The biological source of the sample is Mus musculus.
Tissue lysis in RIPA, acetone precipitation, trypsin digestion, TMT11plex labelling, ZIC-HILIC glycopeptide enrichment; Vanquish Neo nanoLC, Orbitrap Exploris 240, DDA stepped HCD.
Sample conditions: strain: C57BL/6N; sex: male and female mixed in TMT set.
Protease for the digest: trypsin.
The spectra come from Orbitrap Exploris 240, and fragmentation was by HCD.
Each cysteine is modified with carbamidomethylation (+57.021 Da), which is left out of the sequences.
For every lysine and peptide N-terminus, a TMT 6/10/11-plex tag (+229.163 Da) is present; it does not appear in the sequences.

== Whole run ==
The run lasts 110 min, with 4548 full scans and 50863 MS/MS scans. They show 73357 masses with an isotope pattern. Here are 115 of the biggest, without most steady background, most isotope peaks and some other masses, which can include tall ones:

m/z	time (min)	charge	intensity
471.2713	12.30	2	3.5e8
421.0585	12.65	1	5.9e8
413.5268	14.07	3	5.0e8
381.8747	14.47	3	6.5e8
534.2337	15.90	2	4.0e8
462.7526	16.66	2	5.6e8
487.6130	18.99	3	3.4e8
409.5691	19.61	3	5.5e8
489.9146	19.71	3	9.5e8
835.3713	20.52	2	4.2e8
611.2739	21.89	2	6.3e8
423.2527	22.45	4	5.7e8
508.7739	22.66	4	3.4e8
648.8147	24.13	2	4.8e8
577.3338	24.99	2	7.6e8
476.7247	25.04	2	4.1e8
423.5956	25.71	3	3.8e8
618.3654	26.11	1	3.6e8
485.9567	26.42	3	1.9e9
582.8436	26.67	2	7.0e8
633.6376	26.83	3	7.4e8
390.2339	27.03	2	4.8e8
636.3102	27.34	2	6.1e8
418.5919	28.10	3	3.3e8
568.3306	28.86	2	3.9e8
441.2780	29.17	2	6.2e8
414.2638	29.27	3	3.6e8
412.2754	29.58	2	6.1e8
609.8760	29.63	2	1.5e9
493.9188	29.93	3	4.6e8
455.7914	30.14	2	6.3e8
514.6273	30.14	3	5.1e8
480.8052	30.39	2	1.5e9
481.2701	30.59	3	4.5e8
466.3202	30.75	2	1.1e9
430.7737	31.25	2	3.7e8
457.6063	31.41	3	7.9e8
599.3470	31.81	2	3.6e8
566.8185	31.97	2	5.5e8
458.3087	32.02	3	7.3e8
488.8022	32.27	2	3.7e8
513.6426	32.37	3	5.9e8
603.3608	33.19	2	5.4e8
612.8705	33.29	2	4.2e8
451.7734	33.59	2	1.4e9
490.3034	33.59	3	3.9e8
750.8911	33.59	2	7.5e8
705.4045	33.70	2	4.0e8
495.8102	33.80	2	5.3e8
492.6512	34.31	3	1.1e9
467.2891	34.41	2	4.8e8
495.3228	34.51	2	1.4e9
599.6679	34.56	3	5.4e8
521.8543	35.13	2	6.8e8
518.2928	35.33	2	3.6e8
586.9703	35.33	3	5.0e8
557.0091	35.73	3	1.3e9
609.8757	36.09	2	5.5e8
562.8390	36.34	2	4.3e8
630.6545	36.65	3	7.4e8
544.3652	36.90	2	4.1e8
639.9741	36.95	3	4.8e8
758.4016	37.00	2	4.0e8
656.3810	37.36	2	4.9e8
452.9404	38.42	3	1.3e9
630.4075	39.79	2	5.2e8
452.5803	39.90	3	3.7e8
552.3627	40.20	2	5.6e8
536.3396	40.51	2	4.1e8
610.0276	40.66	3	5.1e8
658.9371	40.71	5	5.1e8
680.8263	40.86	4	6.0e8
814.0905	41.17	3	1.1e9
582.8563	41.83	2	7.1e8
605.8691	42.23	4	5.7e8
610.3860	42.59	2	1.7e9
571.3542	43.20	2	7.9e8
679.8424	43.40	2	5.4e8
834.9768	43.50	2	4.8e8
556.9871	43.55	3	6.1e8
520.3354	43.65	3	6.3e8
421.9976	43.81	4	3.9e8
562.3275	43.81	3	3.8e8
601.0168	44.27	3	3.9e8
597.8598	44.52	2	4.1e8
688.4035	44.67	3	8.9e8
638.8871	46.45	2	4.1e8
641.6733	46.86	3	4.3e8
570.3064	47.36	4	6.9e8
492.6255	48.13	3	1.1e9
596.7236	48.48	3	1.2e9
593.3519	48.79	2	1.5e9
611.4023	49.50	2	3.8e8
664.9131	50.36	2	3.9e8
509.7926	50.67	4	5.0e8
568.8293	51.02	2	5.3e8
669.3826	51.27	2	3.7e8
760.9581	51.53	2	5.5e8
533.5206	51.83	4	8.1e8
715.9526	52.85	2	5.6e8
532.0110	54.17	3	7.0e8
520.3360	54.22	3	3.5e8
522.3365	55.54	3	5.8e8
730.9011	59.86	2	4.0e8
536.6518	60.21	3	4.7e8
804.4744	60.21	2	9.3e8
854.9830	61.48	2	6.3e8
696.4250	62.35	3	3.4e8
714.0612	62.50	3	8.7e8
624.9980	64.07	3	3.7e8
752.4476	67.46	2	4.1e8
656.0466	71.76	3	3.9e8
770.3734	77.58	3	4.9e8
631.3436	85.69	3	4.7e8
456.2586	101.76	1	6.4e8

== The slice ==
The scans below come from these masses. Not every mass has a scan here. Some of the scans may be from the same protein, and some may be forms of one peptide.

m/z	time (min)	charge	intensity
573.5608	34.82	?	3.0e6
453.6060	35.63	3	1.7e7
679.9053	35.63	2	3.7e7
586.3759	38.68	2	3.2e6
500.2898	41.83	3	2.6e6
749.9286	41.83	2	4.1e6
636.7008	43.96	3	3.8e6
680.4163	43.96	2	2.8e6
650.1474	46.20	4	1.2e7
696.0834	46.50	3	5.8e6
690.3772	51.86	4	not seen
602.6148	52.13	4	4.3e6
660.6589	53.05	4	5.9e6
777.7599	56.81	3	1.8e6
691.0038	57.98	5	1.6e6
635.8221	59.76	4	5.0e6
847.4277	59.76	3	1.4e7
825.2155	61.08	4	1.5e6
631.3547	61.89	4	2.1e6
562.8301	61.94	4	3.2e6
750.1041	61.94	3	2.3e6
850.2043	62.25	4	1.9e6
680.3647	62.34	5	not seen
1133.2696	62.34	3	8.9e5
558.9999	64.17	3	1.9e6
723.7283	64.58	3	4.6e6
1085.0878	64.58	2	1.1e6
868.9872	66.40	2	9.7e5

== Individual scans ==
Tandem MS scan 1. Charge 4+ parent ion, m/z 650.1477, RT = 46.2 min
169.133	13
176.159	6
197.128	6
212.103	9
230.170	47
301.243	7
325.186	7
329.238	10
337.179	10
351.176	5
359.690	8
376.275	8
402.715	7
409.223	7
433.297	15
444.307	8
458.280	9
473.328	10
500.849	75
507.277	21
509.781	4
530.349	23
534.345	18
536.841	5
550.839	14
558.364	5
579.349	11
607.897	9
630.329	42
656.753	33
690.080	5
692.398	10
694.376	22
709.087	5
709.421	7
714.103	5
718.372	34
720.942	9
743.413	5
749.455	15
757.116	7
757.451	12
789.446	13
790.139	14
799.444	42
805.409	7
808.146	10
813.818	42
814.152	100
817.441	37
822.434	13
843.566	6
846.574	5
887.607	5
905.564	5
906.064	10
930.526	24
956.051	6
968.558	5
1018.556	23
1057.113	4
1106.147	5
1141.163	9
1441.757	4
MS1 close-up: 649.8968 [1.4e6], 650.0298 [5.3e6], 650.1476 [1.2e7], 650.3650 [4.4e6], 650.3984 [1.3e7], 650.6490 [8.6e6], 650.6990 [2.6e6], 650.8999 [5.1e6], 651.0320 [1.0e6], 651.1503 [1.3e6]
Matches: {"VEGDIKGPEVDIKGPK": 0.50, "VEGDLKGPEVDIKGPK": 0.50}
Peak identities (best match): 230.170 (whole tag) | 301.243 (a1) | 329.238 (b1) | 376.275 (y1) | 444.307 (y4(2+)) | 458.280 (b2) | 473.328 (y2) | 500.849 (y5(2+)) | 530.349 (y3) | 550.839 (b6(2+)) | 558.364 (y6(2+)) | 579.349 (b7(2+)) | 607.897 (y7(2+)) | 630.329 (b4) | 656.753 (y12(3+)) | 690.080 (b13(3+)) | 692.398 (b9(2+)) | 709.087 (b14(3+)) | 709.421 (b14(3+) M+1) | 714.103 (y14(3+)) | 720.942 (y9(2+)) | 743.413 (b5) | 749.455 (y10(2+)) | 757.116 (y15(3+)) | 757.451 (y15(3+) M+1) | 799.444 (b11(2+)) | 887.607 (y4)
Probably mixed in: YNPNVLPVQCTGK/3 at m/z 650.03, with 433.297 (y2) | 507.277 (b2) | 534.345 (y3) | 694.376 (y4) | 718.372 (b4) | 817.441 (b5) | 822.434 (y5) | 930.526 (b6) | 1018.556 (y7)

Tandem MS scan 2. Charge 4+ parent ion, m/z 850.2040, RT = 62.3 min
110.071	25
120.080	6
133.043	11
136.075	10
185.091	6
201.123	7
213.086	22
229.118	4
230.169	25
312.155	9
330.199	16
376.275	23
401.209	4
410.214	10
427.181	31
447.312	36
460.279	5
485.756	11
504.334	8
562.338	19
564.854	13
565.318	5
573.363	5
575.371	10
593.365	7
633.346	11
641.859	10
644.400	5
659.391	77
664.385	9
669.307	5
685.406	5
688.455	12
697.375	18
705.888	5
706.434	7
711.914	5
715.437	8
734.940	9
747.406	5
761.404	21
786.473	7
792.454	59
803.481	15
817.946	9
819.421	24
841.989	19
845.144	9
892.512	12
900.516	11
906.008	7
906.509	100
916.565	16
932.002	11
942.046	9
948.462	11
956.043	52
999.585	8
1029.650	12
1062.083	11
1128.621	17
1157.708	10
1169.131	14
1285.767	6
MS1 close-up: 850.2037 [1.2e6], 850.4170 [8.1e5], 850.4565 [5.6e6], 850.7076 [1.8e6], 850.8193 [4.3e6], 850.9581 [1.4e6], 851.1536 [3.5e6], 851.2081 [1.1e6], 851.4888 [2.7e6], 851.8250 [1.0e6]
Matches: {"LEGELKGPSVDVEVPDVDLECPDAK": 0.99}
Peak identities: 133.043 (imm C(cam)) | 185.091 (int. PS) | 201.123 (int. VE-28) | 213.086 (int. PD) | 229.118 (int. VE) | 230.169 (whole tag) | 312.155 (int. VPD) | 330.199 (y4(2+)) | 376.275 (y1) | 401.209 (y5-18(2+)) | 410.214 (y5(2+)) | 427.181 (int. PDVD) | 447.312 (y2) | 562.338 (y3) | 564.854 (b6(2+)) | 593.365 (b7(2+)) | 659.391 (y4) | 669.307 (int. PDVDLE) | 685.406 (b9(2+)) | 734.940 (b10(2+)) | 792.454 (b11(2+)) | 819.421 (y5) | 841.989 (b12(2+)) | 906.509 (b13(2+)) | 948.462 (y6) | 956.043 (b14(2+)) | 1062.083 (b16(2+)) | 1169.131 (b18(2+))
Probably mixed in: MVLAAAGGVEHQQLLDLAQK/3 at m/z 850.82, with 460.279 (b2) | 504.334 (y2) | 573.363 (b3) | 575.371 (y3) | 644.400 (b4) | 688.455 (y4) | 715.437 (b5) | 786.473 (b6) | 803.481 (y5) | 900.516 (b8) | 916.565 (y6) | 999.585 (b9) | 1029.650 (y7) | 1128.621 (b10) | 1157.708 (y8) | 1285.767 (y9)

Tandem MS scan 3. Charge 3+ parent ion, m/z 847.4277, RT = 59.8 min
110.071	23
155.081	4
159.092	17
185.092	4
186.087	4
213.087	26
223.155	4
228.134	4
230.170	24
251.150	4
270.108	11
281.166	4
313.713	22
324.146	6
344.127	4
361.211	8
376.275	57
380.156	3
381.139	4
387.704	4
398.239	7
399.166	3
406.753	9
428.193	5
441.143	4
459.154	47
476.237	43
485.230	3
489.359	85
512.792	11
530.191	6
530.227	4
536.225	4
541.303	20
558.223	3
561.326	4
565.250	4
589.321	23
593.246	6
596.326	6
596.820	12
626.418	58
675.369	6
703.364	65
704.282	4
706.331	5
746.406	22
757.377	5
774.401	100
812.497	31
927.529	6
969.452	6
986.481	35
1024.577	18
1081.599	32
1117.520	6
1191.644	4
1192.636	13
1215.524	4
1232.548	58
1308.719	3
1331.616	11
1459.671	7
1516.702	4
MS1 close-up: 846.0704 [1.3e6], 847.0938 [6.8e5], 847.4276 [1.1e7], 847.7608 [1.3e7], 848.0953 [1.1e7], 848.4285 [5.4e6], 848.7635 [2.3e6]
Matches: {"MDINAPDMDVQGPDWHLK": 0.99}
Peak identities: 110.071 (imm H) | 155.081 (int. GP) | 159.092 (imm W) | 185.092 (int. PD-28) | 186.087 (int. NA) | 213.087 (int. PD) | 223.155 (int. HL-28) | 228.134 (int. IN) | 230.170 (whole tag) | 251.150 (int. HL) | 270.108 (int. GPD) | 313.713 (y3(2+)) | 324.146 (int. WH) | 344.127 (int. PDM) | 361.211 (b1) | 376.275 (y1) | 398.239 (y4-17(2+)) | 399.166 (int. PDW) | 406.753 (y4(2+)) | 459.154 (int. PDMD) | 476.237 (b2) | 489.359 (y2) | 512.792 (y6(2+)) | 536.225 (int. PDWH) | 541.303 (y7(2+)) | 558.223 (int. PDMDV) | 561.326 (a3) | 589.321 (b3) | 596.326 (y8-18(2+)) | 596.820 (y8-17(2+)) | 626.418 (y3) | 675.369 (a4) | 703.364 (b4) | 746.406 (a5) | 757.377 (b5-17) | 774.401 (b5) | 812.497 (y4) | 927.529 (y5) | 969.452 (b7-17) | 986.481 (b7) | 1024.577 (y6) | 1081.599 (y7) | 1117.520 (b8) | 1191.644 (y8-18) | 1192.636 (y8-17) | 1215.524 (b9-17) | 1232.548 (b9) | 1308.719 (y9) | 1331.616 (b10) | 1459.671 (b11) | 1516.702 (b12)

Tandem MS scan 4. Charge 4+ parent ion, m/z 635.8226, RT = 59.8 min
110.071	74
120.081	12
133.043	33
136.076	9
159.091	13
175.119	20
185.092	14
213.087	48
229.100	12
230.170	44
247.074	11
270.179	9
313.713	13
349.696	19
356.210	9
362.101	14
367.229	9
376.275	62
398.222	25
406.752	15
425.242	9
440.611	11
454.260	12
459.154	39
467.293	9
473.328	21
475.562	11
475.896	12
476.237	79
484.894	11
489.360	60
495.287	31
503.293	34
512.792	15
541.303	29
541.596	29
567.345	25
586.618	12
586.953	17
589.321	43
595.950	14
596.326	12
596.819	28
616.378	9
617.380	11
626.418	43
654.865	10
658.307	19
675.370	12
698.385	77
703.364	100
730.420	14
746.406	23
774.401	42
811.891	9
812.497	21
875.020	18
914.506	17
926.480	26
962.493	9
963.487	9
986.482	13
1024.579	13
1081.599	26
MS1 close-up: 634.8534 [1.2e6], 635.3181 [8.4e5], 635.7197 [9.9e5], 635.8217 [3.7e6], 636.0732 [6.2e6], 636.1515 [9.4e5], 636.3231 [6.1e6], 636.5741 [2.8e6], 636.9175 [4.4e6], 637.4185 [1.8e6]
The same neutral mass as scan 3, in a different charge state and at about the same time. The peaks in common include scan 3's y3, y3(2+), y4, y4(2+), y6, y6(2+), y7 and y7(2+).
Matches: {"MDINAPDMDVQGPDWHLK": 0.99}
Peak identities: 110.071 (imm H) | 159.091 (imm W) | 185.092 (int. PD-28) | 213.087 (int. PD) | 230.170 (whole tag) | 247.074 (int. DM) | 313.713 (y3(2+)) | 362.101 (int. DMD) | 376.275 (y1) | 406.752 (y4(2+)) | 459.154 (int. PDMD) | 476.237 (b2) | 489.360 (y2) | 512.792 (y6(2+)) | 541.303 (y7(2+)) | 589.321 (b3) | 596.326 (y8-18(2+)) | 596.819 (y8-17(2+)) | 626.418 (y3) | 654.865 (y9(2+)) | 675.370 (a4) | 703.364 (b4) | 746.406 (a5) | 774.401 (b5) | 812.497 (y4) | 986.482 (b7) | 1024.579 (y6) | 1081.599 (y7)
Probably mixed in: AGHPFM(+15.99)WNEHLGYVLTCPSNLGTGLR/5 at m/z 635.32, with 175.119 (y1) | 495.287 (b3) | 503.293 (y5) | 616.378 (y6) | 730.420 (y7) | 914.506 (y9)

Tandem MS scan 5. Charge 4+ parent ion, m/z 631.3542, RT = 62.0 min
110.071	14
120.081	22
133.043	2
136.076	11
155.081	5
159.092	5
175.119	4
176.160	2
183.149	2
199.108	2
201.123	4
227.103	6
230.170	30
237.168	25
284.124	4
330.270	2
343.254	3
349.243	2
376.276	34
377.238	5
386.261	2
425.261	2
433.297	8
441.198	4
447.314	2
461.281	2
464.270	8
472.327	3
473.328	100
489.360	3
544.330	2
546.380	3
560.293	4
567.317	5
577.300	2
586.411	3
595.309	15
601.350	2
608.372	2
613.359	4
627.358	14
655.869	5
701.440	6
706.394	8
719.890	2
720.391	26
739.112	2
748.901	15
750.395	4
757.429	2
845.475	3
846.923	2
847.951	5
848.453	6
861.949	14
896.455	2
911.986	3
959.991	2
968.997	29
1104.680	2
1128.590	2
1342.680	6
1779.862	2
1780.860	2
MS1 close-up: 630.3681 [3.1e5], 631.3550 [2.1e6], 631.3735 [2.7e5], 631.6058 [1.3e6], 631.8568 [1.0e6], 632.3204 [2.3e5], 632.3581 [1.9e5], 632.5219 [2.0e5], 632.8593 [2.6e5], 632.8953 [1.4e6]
Matches: {"FSMPGFKGEGPEVDIPK": 0.99}
Peak identities: 120.081 (imm F) | 155.081 (int. PG) | 199.108 (int. PE-28) | 227.103 (int. PE) | 230.170 (whole tag) | 237.168 (y2(2+)) | 284.124 (int. EGP) | 349.243 (a1) | 376.276 (y1) | 377.238 (b1) | 441.198 (int. PEVD) | 464.270 (b2) | 473.328 (y2) | 544.330 (int. KGE) | 567.317 (a3) | 577.300 (b3-18) | 586.411 (y3) | 595.309 (b3) | 601.350 (int. KGEG) | 627.358 (b7(2+)) | 655.869 (b8(2+)) | 701.440 (y4) | 720.391 (b9(2+)) | 748.901 (b10(2+)) | 845.475 (int. PGFKGE) | 861.949 (b12(2+)) | 896.455 (b6) | 959.991 (b14-18(2+)) | 968.997 (b14(2+))

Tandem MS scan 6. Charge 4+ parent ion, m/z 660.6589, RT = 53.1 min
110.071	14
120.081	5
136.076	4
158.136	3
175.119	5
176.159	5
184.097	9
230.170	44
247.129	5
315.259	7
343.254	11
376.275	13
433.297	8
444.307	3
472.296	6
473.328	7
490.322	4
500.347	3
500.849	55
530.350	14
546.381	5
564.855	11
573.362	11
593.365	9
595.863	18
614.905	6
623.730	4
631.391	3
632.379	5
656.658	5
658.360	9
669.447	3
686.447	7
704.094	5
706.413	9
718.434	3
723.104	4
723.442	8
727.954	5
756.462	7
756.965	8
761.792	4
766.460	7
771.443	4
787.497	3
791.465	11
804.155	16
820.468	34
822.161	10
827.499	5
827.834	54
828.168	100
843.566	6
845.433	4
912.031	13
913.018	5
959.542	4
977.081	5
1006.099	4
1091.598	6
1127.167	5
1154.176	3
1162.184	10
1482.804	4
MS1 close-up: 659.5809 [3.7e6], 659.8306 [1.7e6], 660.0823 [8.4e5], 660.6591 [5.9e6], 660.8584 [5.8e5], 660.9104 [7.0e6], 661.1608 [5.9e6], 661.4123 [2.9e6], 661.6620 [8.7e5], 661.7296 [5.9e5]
Matches: {"IEGELKGPELDLKGPK": 0.99}
Peak identities: 230.170 (whole tag) | 315.259 (a1) | 343.254 (b1) | 376.275 (y1) | 444.307 (y4(2+)) | 472.296 (b2) | 473.328 (y2) | 500.849 (y5(2+)) | 530.350 (y3) | 564.855 (b6(2+)) | 593.365 (b7(2+)) | 614.905 (y7(2+)) | 623.730 (y11(3+)) | 658.360 (b4) | 704.094 (b13(3+)) | 706.413 (b9(2+)) | 723.104 (b14(3+)) | 723.442 (y14(3+)) | 727.954 (y9(2+)) | 756.462 (y10(2+)) | 756.965 (y10(2+) M+1) | 766.460 (y15(3+)) | 771.443 (b5) | 820.468 (b11(2+))

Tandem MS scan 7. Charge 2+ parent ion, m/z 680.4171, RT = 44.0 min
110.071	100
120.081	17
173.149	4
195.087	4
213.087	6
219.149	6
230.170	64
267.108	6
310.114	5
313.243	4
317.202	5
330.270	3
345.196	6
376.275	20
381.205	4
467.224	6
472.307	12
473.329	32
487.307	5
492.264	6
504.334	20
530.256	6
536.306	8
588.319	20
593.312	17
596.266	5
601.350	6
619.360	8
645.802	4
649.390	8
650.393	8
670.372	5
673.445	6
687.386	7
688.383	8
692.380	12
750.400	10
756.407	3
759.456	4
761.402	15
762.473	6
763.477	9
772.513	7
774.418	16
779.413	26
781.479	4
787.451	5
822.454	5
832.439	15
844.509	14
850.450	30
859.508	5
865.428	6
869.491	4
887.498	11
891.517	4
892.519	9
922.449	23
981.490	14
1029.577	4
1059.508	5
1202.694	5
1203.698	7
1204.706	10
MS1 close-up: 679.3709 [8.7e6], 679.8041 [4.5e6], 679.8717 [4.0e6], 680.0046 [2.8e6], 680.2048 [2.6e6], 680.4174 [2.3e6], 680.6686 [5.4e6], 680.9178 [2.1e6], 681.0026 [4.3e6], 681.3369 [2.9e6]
Matches: {"SGVDVSLPK": 0.99}
Peak identities: 230.170 (whole tag) | 317.202 (b1) | 376.275 (y1) | 473.329 (y2) | 588.319 (b4) | 673.445 (y4) | 687.386 (b5) | 756.407 (b6-18) | 772.513 (y5) | 774.418 (b6) | 859.508 (a7) | 869.491 (b7-18) | 887.498 (b7)
Probably mixed in: DFTVSAMHGDMDQK/3 at m/z 680.67, with 492.264 (b2) | 504.334 (y2) | 593.312 (b3) | 619.360 (y3) | 692.380 (b4) | 750.400 (y4) | 779.413 (b5) | 850.450 (b6) | 865.428 (y5) | 922.449 (y6) | 981.490 (b7) | 1059.508 (y7)

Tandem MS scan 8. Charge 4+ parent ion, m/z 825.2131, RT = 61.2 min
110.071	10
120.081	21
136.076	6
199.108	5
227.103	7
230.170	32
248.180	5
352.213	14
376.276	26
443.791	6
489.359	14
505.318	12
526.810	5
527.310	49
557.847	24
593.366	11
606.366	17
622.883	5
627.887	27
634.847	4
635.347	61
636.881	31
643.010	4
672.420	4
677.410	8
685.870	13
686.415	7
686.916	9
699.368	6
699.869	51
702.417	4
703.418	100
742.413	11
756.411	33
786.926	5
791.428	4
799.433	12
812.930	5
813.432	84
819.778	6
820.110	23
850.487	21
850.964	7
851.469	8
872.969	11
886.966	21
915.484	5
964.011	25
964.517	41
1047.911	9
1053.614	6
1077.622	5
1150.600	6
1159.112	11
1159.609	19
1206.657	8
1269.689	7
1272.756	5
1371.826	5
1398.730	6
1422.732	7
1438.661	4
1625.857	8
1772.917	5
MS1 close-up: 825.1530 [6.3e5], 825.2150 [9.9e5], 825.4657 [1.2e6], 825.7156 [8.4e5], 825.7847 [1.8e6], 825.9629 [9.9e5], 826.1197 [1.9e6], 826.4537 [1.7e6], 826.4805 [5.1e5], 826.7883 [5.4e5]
Matches: {"LKGEIDASVPEMEADLRGPQVDIK": 0.90}
Peak identities: 230.170 (whole tag) | 376.276 (y1) | 443.791 (b4(2+)) | 489.359 (y2) | 557.847 (b6(2+)) | 593.366 (b7(2+)) | 627.887 (y9(2+)) | 636.881 (b8(2+)) | 643.010 (y15(3+)) | 677.410 (b9-18(2+)) | 686.415 (b9(2+)) | 686.916 (b9(2+) M+1) | 850.964 (y13(2+)) | 851.469 (y13(2+) M+1) | 915.484 (y14(2+)) | 964.011 (y15(2+)) | 964.517 (y15(2+) M+1) | 1272.756 (b8) | 1371.826 (b9)

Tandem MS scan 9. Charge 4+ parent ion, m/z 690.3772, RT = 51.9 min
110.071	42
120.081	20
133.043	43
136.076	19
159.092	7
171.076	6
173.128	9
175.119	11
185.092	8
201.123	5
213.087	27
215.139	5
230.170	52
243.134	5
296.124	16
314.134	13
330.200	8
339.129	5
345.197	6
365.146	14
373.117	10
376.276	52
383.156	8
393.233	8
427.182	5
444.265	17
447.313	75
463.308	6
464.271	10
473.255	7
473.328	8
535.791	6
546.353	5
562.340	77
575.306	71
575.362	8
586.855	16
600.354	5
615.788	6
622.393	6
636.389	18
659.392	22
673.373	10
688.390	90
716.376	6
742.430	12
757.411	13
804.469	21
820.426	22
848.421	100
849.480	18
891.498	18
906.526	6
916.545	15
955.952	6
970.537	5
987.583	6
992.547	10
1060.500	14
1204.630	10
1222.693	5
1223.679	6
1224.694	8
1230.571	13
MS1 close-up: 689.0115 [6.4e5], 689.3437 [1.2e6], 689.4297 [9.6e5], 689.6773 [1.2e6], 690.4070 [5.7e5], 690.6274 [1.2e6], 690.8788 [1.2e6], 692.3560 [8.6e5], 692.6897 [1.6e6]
Matches: {"GTNVDVKVPDVDLECPDAK": 0.99}
Peak identities: 133.043 (imm C(cam)) | 230.170 (whole tag) | 330.200 (y4(2+)) | 373.117 (int. CPD) | 376.276 (y1) | 427.182 (int. PDVD) | 447.313 (y2) | 562.340 (y3) | 586.855 (b7(2+)) | 636.389 (b8(2+)) | 659.392 (y4) | 716.376 (b5) | 742.430 (b10(2+)) | 849.480 (b12(2+)) | 970.537 (b14(2+))

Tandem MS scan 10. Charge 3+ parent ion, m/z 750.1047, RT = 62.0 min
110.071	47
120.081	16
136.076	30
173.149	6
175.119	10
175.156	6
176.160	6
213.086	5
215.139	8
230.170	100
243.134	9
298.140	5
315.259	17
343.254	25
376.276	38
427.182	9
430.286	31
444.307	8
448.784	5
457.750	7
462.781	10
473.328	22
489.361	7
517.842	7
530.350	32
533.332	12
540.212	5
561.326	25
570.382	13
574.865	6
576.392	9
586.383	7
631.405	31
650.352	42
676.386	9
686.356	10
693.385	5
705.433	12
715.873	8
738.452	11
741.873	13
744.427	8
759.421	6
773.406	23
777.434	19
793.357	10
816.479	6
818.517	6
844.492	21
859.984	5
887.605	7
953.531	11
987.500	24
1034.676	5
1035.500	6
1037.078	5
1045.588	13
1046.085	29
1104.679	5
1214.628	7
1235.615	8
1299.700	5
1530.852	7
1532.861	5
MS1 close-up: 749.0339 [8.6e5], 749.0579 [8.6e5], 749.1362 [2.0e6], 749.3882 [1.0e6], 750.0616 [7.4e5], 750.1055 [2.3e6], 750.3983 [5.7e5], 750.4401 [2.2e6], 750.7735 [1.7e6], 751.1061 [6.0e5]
Matches: {"ISMPDVDLNFKGPK": 0.99}
Peak identities: 120.081 (imm F) | 213.086 (int. PD) | 230.170 (whole tag) | 315.259 (a1) | 343.254 (b1) | 376.276 (y1) | 427.182 (int. PDVD) | 430.286 (b2) | 444.307 (y4(2+)) | 473.328 (y2) | 517.842 (y5(2+)) | 530.350 (y3) | 533.332 (a3) | 561.326 (b3) | 574.865 (y6(2+)) | 631.405 (y7(2+)) | 738.452 (y9(2+)) | 744.427 (precursor-17(3+)) | 773.406 (b5) | 844.492 (y11(2+)) | 859.984 (b11(2+)) | 887.605 (y4) | 953.531 (y13(2+)) | 987.500 (b7) | 1034.676 (y5) | 1214.628 (b9)

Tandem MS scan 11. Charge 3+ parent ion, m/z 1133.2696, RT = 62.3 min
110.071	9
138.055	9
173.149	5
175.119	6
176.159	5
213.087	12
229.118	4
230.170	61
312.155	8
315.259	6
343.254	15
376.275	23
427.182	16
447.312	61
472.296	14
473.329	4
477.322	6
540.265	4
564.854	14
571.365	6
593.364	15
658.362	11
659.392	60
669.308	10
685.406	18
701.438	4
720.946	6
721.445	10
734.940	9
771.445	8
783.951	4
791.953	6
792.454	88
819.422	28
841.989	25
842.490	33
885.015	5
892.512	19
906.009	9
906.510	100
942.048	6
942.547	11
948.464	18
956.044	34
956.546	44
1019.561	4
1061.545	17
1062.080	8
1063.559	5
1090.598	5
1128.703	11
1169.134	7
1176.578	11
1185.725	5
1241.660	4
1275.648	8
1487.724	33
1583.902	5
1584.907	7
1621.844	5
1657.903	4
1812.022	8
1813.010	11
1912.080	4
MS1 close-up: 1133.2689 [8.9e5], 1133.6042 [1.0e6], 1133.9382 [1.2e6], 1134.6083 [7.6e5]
Same neutral mass as scan 2, at another charge and at about the same time. Recurring here: scan 2's b14(2+), b16(2+), b18(2+), y1, y2, y4, y5 and y6.
Matches: {"LEGELKGPSVDVEVPDVDLECPDAK": 0.99}
Peak identities: 213.087 (int. PD) | 229.118 (int. VE) | 230.170 (whole tag) | 312.155 (int. VPD) | 315.259 (a1) | 343.254 (b1) | 376.275 (y1) | 427.182 (int. PDVD) | 447.312 (y2) | 472.296 (b2) | 540.265 (int. PDVDL) | 564.854 (b6(2+)) | 593.364 (b7(2+)) | 658.362 (b4) | 659.392 (y4) | 669.308 (int. PDVDLE) | 685.406 (b9(2+)) | 734.940 (b10(2+)) | 771.445 (b5) | 792.454 (b11(2+)) | 819.422 (y5) | 841.989 (b12(2+)) | 842.490 (b12(2+) M+1) | 906.510 (b13(2+)) | 948.464 (y6) | 956.044 (b14(2+)) | 956.546 (b14(2+) M+1) | 1061.545 (y7) | 1062.080 (b16(2+)) | 1128.703 (b6) | 1169.134 (b18(2+)) | 1176.578 (y8) | 1185.725 (b7) | 1275.648 (y9) | 1487.724 (y11) | 1583.902 (b11) | 1584.907 (b11 M+1) | 1812.022 (b13) | 1813.010 (b13 M+1)

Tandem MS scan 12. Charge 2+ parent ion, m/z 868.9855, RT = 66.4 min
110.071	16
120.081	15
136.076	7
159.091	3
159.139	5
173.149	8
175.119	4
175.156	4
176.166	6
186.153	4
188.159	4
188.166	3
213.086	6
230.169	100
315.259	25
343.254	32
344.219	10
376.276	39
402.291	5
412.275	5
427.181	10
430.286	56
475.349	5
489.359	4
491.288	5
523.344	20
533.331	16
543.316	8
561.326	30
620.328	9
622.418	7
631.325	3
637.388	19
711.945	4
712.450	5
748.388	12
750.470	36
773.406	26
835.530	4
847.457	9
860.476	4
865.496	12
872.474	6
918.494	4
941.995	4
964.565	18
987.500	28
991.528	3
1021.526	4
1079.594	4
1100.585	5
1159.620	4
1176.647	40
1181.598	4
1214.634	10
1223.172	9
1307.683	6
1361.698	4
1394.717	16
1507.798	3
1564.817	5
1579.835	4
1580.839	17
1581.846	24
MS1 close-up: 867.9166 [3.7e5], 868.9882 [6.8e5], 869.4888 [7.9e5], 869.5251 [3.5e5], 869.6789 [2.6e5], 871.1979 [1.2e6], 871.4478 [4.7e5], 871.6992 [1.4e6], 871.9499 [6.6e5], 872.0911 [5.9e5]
Compared with scan 10, the neutral mass is about 511.34 Da lighter. Shared peaks include that scan's b1, b2, b3, b5, b7, b9 and y1. Moved by the same mass: that scan's y5 to 523.344 (y2 here).
Matches: {"ISMPDVDLNFK": 0.99}
Peak identities: 120.081 (imm F) | 213.086 (int. PD) | 230.169 (whole tag) | 315.259 (a1) | 343.254 (b1) | 376.276 (y1) | 402.291 (a2) | 412.275 (b2-18) | 427.181 (int. PDVD) | 430.286 (b2) | 523.344 (y2) | 533.331 (a3) | 543.316 (b3-18) | 561.326 (b3) | 637.388 (y3) | 750.470 (y4) | 773.406 (b5) | 860.476 (precursor-17(2+)) | 865.496 (y5) | 872.474 (b6) | 964.565 (y6) | 987.500 (b7) | 1079.594 (y7) | 1100.585 (b8) | 1159.620 (y8-17) | 1176.647 (y8) | 1214.634 (b9) | 1307.683 (y9) | 1361.698 (b10) | 1394.717 (y10)

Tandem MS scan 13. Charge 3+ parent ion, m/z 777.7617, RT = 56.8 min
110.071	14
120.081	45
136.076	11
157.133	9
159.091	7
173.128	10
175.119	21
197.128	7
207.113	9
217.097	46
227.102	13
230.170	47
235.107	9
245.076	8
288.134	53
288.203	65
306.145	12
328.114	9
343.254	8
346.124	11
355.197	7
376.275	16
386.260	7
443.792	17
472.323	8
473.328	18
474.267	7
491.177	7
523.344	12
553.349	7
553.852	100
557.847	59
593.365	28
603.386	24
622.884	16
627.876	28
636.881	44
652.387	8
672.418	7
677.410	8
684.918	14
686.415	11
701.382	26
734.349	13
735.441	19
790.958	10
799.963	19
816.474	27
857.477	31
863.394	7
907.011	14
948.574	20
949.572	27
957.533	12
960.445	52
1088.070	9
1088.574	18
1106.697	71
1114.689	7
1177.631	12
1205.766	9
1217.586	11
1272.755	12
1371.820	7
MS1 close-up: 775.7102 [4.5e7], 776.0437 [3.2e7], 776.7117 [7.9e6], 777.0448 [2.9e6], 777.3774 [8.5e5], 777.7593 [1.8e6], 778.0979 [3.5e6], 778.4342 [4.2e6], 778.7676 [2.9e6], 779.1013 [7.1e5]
Compared with scan 8, this peptide measures about 966.56 Da lighter. The peaks in common include that scan's b4(2+), b6(2+), b7(2+), b8, b8(2+), b9 and b9(2+).
Matches: {"LKGEIDASVPEMEADLR": 0.99}
Peak identities: 175.119 (y1) | 230.170 (whole tag) | 288.203 (y2) | 343.254 (b1) | 355.197 (int. ASVP) | 443.792 (b4(2+)) | 474.267 (y4) | 557.847 (b6(2+)) | 593.365 (b7(2+)) | 627.876 (b8-18(2+)) | 636.881 (b8(2+)) | 677.410 (b9-18(2+)) | 686.415 (b9(2+)) | 734.349 (y6) | 863.394 (y7) | 960.445 (y8) | 1114.689 (b6) | 1217.586 (y11) | 1272.755 (b8) | 1371.820 (b9)

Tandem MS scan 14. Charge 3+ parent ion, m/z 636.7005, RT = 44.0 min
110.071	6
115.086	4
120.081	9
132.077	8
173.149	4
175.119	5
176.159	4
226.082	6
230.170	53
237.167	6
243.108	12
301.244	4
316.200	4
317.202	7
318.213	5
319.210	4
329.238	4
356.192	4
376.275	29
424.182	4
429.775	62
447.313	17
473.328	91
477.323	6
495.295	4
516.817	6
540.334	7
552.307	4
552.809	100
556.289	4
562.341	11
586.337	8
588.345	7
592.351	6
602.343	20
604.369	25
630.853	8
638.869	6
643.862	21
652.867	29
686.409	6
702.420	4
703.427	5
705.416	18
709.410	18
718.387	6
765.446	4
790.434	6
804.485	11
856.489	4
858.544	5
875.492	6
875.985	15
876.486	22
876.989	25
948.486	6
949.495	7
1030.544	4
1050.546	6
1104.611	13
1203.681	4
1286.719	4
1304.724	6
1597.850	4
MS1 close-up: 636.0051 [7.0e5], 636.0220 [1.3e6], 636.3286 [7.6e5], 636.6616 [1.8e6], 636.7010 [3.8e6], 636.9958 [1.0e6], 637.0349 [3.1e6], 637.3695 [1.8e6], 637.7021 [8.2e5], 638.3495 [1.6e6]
Matches: {"VKGDMDVTMPK": 0.99}
Peak identities: 230.170 (whole tag) | 237.167 (y2(2+)) | 301.244 (a1) | 329.238 (b1) | 376.275 (y1) | 429.775 (b4(2+)) | 473.328 (y2) | 495.295 (b5(2+)) | 552.809 (b6(2+)) | 602.343 (b7(2+)) | 604.369 (y3) | 643.862 (b8-18(2+)) | 652.867 (b8(2+)) | 705.416 (y4) | 718.387 (b9(2+)) | 790.434 (y10(2+)) | 804.485 (y5) | 858.544 (b4) | 1050.546 (y7) | 1104.611 (b6) | 1203.681 (b7) | 1286.719 (b8-18) | 1304.724 (b8)

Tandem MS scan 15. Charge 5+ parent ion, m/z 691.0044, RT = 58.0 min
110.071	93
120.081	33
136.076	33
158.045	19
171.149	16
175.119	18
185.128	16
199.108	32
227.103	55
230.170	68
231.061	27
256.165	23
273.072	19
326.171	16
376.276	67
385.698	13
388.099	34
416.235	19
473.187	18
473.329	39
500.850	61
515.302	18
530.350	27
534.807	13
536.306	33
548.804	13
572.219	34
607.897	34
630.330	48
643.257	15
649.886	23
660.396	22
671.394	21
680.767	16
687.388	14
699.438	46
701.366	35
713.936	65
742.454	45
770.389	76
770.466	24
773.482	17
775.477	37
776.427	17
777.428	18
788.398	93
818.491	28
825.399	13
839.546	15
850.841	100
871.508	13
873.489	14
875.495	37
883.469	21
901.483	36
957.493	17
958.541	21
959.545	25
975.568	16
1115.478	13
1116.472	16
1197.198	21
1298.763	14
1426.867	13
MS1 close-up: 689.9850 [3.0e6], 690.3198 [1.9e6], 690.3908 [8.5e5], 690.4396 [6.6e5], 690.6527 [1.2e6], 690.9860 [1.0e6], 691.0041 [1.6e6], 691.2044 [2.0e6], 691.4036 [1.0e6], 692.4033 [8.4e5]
Matches: {"ADVDASLPEVEGGVKVPDVDIKGPK": 0.99}
Peak identities: 199.108 (int. PE-28) | 227.103 (int. PE) | 230.170 (whole tag) | 326.171 (int. PEV) | 376.276 (y1) | 416.235 (b2) | 473.329 (y2) | 500.850 (y5(2+)) | 515.302 (b3) | 530.350 (y3) | 607.897 (y7(2+)) | 630.330 (b4) | 699.438 (y14(3+)) | 701.366 (b5) | 713.936 (y9(2+)) | 742.454 (y15(3+)) | 770.389 (b6-18) | 775.477 (y16(3+)) | 788.398 (b6) | 818.491 (y17(3+)) | 850.841 (y18(3+)) | 873.489 (a7) | 883.469 (b7-18) | 901.483 (b7) | 1426.867 (y9)

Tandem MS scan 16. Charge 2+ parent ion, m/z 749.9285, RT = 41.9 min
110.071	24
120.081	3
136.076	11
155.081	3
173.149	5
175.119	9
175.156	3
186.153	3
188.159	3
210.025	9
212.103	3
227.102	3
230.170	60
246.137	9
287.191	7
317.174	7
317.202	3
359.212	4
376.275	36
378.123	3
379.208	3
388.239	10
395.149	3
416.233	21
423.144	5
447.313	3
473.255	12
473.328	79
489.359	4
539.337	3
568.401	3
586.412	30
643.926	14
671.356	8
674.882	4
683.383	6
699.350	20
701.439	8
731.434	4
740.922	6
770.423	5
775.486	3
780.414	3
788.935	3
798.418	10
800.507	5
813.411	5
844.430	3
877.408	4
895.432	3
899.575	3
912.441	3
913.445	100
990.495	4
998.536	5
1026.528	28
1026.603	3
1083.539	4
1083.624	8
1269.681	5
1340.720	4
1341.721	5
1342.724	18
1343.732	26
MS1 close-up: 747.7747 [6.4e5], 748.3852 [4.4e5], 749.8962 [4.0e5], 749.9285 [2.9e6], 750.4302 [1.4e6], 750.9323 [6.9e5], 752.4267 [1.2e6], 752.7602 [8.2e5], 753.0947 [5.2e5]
Relative to scan 5, this peptide measures about 1023.55 Da lighter. Recurring here: scan 5's y1, y2, y3 and y4.
Matches: {"GEGPEVDIPK": 0.99}
Peak identities: 155.081 (int. GP) | 227.102 (int. PE) | 230.170 (whole tag) | 287.191 (b1) | 376.275 (y1) | 388.239 (a2) | 416.233 (b2) | 473.255 (b3) | 473.328 (y2) | 568.401 (y3-18) | 586.412 (y3) | 671.356 (a5) | 699.350 (b5) | 701.439 (y4) | 740.922 (precursor-18(2+)) | 770.423 (a6) | 780.414 (b6-18) | 798.418 (b6) | 800.507 (y5) | 895.432 (b7-18) | 913.445 (b7) | 998.536 (a8) | 1026.528 (b8) | 1026.603 (y7) | 1083.624 (y8)

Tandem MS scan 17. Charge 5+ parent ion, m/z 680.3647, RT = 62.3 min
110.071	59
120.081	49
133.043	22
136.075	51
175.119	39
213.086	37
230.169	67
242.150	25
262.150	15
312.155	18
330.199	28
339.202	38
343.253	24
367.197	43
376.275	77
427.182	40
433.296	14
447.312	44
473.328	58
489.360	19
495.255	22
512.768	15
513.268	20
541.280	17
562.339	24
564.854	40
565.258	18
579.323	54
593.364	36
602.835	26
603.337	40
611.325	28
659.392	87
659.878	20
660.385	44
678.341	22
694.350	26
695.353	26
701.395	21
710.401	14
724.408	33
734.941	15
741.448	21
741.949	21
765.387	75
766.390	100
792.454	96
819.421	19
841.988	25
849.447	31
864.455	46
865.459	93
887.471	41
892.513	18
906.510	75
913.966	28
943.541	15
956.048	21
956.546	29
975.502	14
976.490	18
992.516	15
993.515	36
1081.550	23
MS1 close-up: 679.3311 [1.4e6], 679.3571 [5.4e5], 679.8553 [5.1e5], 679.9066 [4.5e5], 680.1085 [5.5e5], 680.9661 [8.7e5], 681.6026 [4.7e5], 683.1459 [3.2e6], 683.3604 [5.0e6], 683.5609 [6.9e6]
Same neutral mass as scan 11, at another charge and at about the same time. Recurring here: that scan's b11(2+), b12(2+), b13(2+), b14(2+), y1, y2, y4 and y5.
Matches: {"LEGELKGPSVDVEVPDVDLECPDAK": 0.99}
Peak identities: 133.043 (imm C(cam)) | 230.169 (whole tag) | 312.155 (int. VPD) | 330.199 (y4(2+)) | 343.253 (b1) | 376.275 (y1) | 427.182 (int. PDVD) | 447.312 (y2) | 562.339 (y3) | 564.854 (b6(2+)) | 593.364 (b7(2+)) | 659.392 (y4) | 734.941 (b10(2+)) | 792.454 (b11(2+)) | 819.421 (y5) | 841.988 (b12(2+)) | 906.510 (b13(2+)) | 956.048 (b14(2+)) | 956.546 (b14(2+) M+1)

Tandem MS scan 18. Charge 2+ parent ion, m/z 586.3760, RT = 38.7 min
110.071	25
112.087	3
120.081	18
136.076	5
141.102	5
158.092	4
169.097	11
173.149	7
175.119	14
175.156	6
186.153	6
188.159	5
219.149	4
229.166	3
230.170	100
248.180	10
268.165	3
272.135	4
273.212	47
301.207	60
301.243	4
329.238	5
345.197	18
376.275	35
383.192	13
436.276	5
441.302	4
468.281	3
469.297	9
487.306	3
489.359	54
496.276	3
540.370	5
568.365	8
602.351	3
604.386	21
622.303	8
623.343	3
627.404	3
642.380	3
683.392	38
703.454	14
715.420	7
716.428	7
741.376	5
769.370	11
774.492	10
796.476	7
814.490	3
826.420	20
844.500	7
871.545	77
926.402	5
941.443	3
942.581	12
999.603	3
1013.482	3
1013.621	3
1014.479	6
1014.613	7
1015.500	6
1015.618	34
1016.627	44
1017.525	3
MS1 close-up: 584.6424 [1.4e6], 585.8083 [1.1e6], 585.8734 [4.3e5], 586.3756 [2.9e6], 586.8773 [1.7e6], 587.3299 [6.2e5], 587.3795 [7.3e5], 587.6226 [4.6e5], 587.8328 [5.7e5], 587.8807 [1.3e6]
Matches: {"APAVDIK": 0.99}
Peak identities: 141.102 (int. PA-28) | 169.097 (int. PA) | 230.170 (whole tag) | 268.165 (int. PAV) | 273.212 (a1) | 301.207 (b1) | 376.275 (y1) | 383.192 (int. PAVD) | 436.276 (y6(2+)) | 441.302 (a3) | 469.297 (b3) | 489.359 (y2) | 496.276 (int. PAVDI) | 540.370 (a4) | 568.365 (b4) | 604.386 (y3) | 683.392 (b5) | 703.454 (y4) | 774.492 (y5) | 796.476 (b6) | 871.545 (y6)

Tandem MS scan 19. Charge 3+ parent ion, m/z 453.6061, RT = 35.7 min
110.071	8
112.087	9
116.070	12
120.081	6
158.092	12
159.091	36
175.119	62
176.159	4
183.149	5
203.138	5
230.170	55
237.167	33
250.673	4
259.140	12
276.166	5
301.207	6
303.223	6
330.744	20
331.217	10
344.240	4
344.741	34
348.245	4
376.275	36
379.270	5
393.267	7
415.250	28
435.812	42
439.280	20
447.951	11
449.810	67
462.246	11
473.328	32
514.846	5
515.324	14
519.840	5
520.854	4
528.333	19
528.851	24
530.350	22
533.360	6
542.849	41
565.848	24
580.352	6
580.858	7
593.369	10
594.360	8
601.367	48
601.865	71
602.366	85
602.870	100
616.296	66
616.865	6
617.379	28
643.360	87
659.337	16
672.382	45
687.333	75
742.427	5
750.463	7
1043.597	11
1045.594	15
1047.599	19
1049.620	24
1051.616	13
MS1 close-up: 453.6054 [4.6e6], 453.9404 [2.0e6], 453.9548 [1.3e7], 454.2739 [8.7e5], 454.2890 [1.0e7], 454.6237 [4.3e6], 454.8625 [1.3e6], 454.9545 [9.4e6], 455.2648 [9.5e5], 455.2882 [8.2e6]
Matches: {"ANIDVSGPK": 0.99}
Peak identities: 230.170 (whole tag) | 237.167 (y2(2+)) | 301.207 (b1) | 376.275 (y1) | 415.250 (b2) | 473.328 (y2) | 528.333 (b3) | 530.350 (y3) | 617.379 (y4) | 643.360 (b4) | 742.427 (b5)

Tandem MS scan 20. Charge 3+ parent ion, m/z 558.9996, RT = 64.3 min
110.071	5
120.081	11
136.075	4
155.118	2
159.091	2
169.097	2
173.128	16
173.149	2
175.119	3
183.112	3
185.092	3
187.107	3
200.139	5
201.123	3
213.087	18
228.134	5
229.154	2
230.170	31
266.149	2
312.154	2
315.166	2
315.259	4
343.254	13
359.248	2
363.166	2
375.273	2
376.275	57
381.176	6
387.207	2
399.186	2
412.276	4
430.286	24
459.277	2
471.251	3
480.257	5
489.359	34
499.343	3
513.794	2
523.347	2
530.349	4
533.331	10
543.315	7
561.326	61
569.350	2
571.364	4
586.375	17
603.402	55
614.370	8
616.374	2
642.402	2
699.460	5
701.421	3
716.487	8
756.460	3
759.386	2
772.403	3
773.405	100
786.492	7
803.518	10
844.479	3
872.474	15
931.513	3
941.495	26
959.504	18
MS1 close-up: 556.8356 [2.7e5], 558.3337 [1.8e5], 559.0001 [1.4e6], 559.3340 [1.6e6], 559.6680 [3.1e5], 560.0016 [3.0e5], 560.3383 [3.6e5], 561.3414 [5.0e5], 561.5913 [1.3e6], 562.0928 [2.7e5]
Matches: {"ISMPDVSLNLK": 0.99}
Peak identities: 169.097 (int. VS-18) | 173.128 (int. SL-28) | 183.112 (int. SL-18) | 185.092 (int. PD-28) | 187.107 (int. VS) | 200.139 (int. LN-28) | 201.123 (int. SL) | 213.087 (int. PD) | 228.134 (int. LN) | 230.170 (whole tag) | 312.154 (int. PDV) | 315.166 (int. SLN) | 315.259 (a1) | 343.254 (b1) | 359.248 (y1-17) | 376.275 (y1) | 399.186 (int. PDVS) | 412.276 (b2-18) | 430.286 (b2) | 489.359 (y2) | 533.331 (a3) | 543.315 (b3-18) | 561.326 (b3) | 586.375 (y3-17) | 603.402 (y3) | 699.460 (y4-17) | 716.487 (y4) | 773.405 (b5) | 786.492 (y5-17) | 803.518 (y5) | 844.479 (a6) | 872.474 (b6) | 931.513 (a7) | 941.495 (b7-18) | 959.504 (b7)

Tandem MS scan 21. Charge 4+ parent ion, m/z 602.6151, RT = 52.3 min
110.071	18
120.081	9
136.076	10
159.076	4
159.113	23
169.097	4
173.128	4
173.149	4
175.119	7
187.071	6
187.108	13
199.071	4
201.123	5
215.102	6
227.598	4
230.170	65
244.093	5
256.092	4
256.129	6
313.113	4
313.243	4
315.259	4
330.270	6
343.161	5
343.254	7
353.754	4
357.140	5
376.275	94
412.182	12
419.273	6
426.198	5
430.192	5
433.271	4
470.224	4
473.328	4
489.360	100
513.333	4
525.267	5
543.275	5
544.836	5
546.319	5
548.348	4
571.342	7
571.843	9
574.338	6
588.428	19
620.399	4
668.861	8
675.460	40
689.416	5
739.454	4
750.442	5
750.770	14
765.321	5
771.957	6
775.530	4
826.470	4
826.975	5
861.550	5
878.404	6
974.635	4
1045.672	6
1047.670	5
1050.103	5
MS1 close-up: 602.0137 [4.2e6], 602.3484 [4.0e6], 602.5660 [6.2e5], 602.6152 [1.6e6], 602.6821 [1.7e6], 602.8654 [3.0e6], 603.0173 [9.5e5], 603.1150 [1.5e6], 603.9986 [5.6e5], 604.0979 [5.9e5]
Matches: {"FKMPEMNIKPQK": 0.90}
Peak identities: 120.081 (imm F) | 230.170 (whole tag) | 376.275 (y1) | 433.271 (b3(2+)) | 546.319 (b5(2+)) | 668.861 (b7(2+)) | 771.957 (y9(2+))

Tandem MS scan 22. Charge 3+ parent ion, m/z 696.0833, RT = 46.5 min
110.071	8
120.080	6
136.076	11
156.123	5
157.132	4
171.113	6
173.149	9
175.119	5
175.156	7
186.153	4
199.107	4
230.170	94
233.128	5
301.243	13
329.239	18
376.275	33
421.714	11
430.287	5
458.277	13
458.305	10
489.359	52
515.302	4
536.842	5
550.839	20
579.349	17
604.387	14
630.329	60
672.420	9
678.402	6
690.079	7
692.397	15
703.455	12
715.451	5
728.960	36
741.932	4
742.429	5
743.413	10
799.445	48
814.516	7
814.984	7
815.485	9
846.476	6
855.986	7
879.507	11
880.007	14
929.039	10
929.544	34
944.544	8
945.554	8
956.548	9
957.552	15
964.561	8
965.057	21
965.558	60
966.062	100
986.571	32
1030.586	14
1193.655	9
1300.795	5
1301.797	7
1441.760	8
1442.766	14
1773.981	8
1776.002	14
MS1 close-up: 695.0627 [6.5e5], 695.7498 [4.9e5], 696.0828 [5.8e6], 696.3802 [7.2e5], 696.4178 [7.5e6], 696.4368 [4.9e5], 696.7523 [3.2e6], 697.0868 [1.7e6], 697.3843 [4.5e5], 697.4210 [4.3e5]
Matches: {"VEGDIKGPEVDIK": 0.50, "VEGDLKGPEVDIK": 0.50}
Peak identities (best match): 230.170 (whole tag) | 301.243 (a1) | 329.239 (b1) | 376.275 (y1) | 430.287 (a2) | 458.277 (b2) | 489.359 (y2) | 515.302 (b3) | 550.839 (b6(2+)) | 579.349 (b7(2+)) | 604.387 (y3) | 630.329 (b4) | 672.420 (y8(2+)) | 690.079 (precursor-18(3+)) | 692.397 (b9(2+)) | 703.455 (y4) | 728.960 (y9(2+)) | 741.932 (b10(2+)) | 742.429 (b10(2+) M+1) | 743.413 (b5) | 799.445 (b11(2+)) | 814.984 (y11(2+)) | 815.485 (y11(2+) M+1) | 855.986 (b12(2+)) | 879.507 (y12(2+)) | 880.007 (y12(2+) M+1) | 929.544 (y6) | 986.571 (y7)

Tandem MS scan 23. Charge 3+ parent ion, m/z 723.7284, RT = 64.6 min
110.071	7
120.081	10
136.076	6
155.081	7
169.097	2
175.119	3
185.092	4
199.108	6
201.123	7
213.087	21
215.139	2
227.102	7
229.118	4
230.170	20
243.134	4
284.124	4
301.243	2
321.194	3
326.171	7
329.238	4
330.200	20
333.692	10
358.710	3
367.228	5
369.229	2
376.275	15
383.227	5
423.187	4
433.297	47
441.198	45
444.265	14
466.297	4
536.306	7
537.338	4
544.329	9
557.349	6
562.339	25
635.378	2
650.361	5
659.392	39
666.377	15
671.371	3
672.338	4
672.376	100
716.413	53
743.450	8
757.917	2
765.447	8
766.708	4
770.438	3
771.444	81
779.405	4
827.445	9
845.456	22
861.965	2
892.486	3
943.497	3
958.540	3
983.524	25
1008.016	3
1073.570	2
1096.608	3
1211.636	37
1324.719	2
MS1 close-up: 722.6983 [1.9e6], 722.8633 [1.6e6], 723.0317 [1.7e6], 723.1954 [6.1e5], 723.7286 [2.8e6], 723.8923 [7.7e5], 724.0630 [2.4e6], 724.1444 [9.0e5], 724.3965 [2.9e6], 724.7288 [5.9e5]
Matches: {"VDIDVPDLDIEGPEGK": 0.99}
Peak identities: 155.081 (int. GP) | 185.092 (int. PD-28) | 199.108 (int. PE-28) | 201.123 (int. DI-28) | 213.087 (int. PD) | 215.139 (int. IE-28) | 227.102 (int. PE) | 229.118 (int. DI) | 230.170 (whole tag) | 243.134 (int. IE) | 284.124 (int. EGP) | 301.243 (a1) | 321.194 (y4-18(2+)) | 326.171 (int. PDL) | 329.238 (b1) | 330.200 (y4(2+)) | 358.710 (y5(2+)) | 376.275 (y1) | 433.297 (y2) | 441.198 (int. PDLD) | 444.265 (b2) | 544.329 (y3-18) | 557.349 (b3) | 562.339 (y3) | 659.392 (y4) | 672.376 (b4) | 716.413 (y5) | 743.450 (a5) | 771.444 (b5) | 827.445 (y6-18) | 845.456 (y6) | 958.540 (y7) | 983.524 (b7) | 1073.570 (y8) | 1096.608 (b8) | 1211.636 (b9) | 1324.719 (b10)

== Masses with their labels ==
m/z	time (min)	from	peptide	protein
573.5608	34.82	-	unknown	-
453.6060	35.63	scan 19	ANIDVSGPK	Ahnak
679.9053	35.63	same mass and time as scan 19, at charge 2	ANIDVSGPK	Ahnak
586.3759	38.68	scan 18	APAVDIK	Ahnak
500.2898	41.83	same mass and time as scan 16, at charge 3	GEGPEVDIPK	Ahnak
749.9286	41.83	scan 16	GEGPEVDIPK	Ahnak
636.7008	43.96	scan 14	VKGDMDVTMPK	Ahnak
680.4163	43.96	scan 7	SGVDVSLPK	Ahnak
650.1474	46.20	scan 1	VEGDIKGPEVDIKGPK (I or L uncertain)	Ahnak
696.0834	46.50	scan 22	VEGDIKGPEVDIK (I or L uncertain)	Ahnak
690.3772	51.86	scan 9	GTNVDVKVPDVDLECPDAK	Ahnak
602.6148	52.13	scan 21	FKMPEMNIKPQK	Ahnak
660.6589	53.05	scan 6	IEGELKGPELDLKGPK	Ahnak
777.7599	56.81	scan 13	LKGEIDASVPEMEADLR	Ahnak
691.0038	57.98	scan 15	ADVDASLPEVEGGVKVPDVDIKGPK	Ahnak
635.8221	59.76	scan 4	MDINAPDMDVQGPDWHLK	Ahnak
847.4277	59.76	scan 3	MDINAPDMDVQGPDWHLK	Ahnak
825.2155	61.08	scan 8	LKGEIDASVPEMEADLRGPQVDIK	Ahnak
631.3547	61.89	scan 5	FSMPGFKGEGPEVDIPK	Ahnak
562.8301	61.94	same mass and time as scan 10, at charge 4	ISMPDVDLNFKGPK	Ahnak
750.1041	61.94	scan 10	ISMPDVDLNFKGPK	Ahnak
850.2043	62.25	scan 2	LEGELKGPSVDVEVPDVDLECPDAK	Ahnak
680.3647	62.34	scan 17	LEGELKGPSVDVEVPDVDLECPDAK	Ahnak
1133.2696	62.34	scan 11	LEGELKGPSVDVEVPDVDLECPDAK	Ahnak
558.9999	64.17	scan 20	ISMPDVSLNLK	Ahnak
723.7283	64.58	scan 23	VDIDVPDLDIEGPEGK	Ahnak
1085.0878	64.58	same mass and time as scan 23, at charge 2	VDIDVPDLDIEGPEGK	Ahnak
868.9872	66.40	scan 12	ISMPDVDLNFK	Ahnak

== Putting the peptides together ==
- Scans 1, 2, 3, 4, 5, 6, 7, 8, 9, 10, 11, 12, 13, 14, 15, 16, 17, 18, 19, 20, 21, 22 and 23: 20 peptides of AHNAK nucleoprotein (Ahnak, E9Q616). These scans cover residues 1359-1376, 1462-1486, 1513-1538, 1560-1582, 1603-1609, 1714-1722, 1779-1789, 1860-1875, 1893-1949, 1992-2016, 2321-2336 and 2462-2477 of its 5656 residues.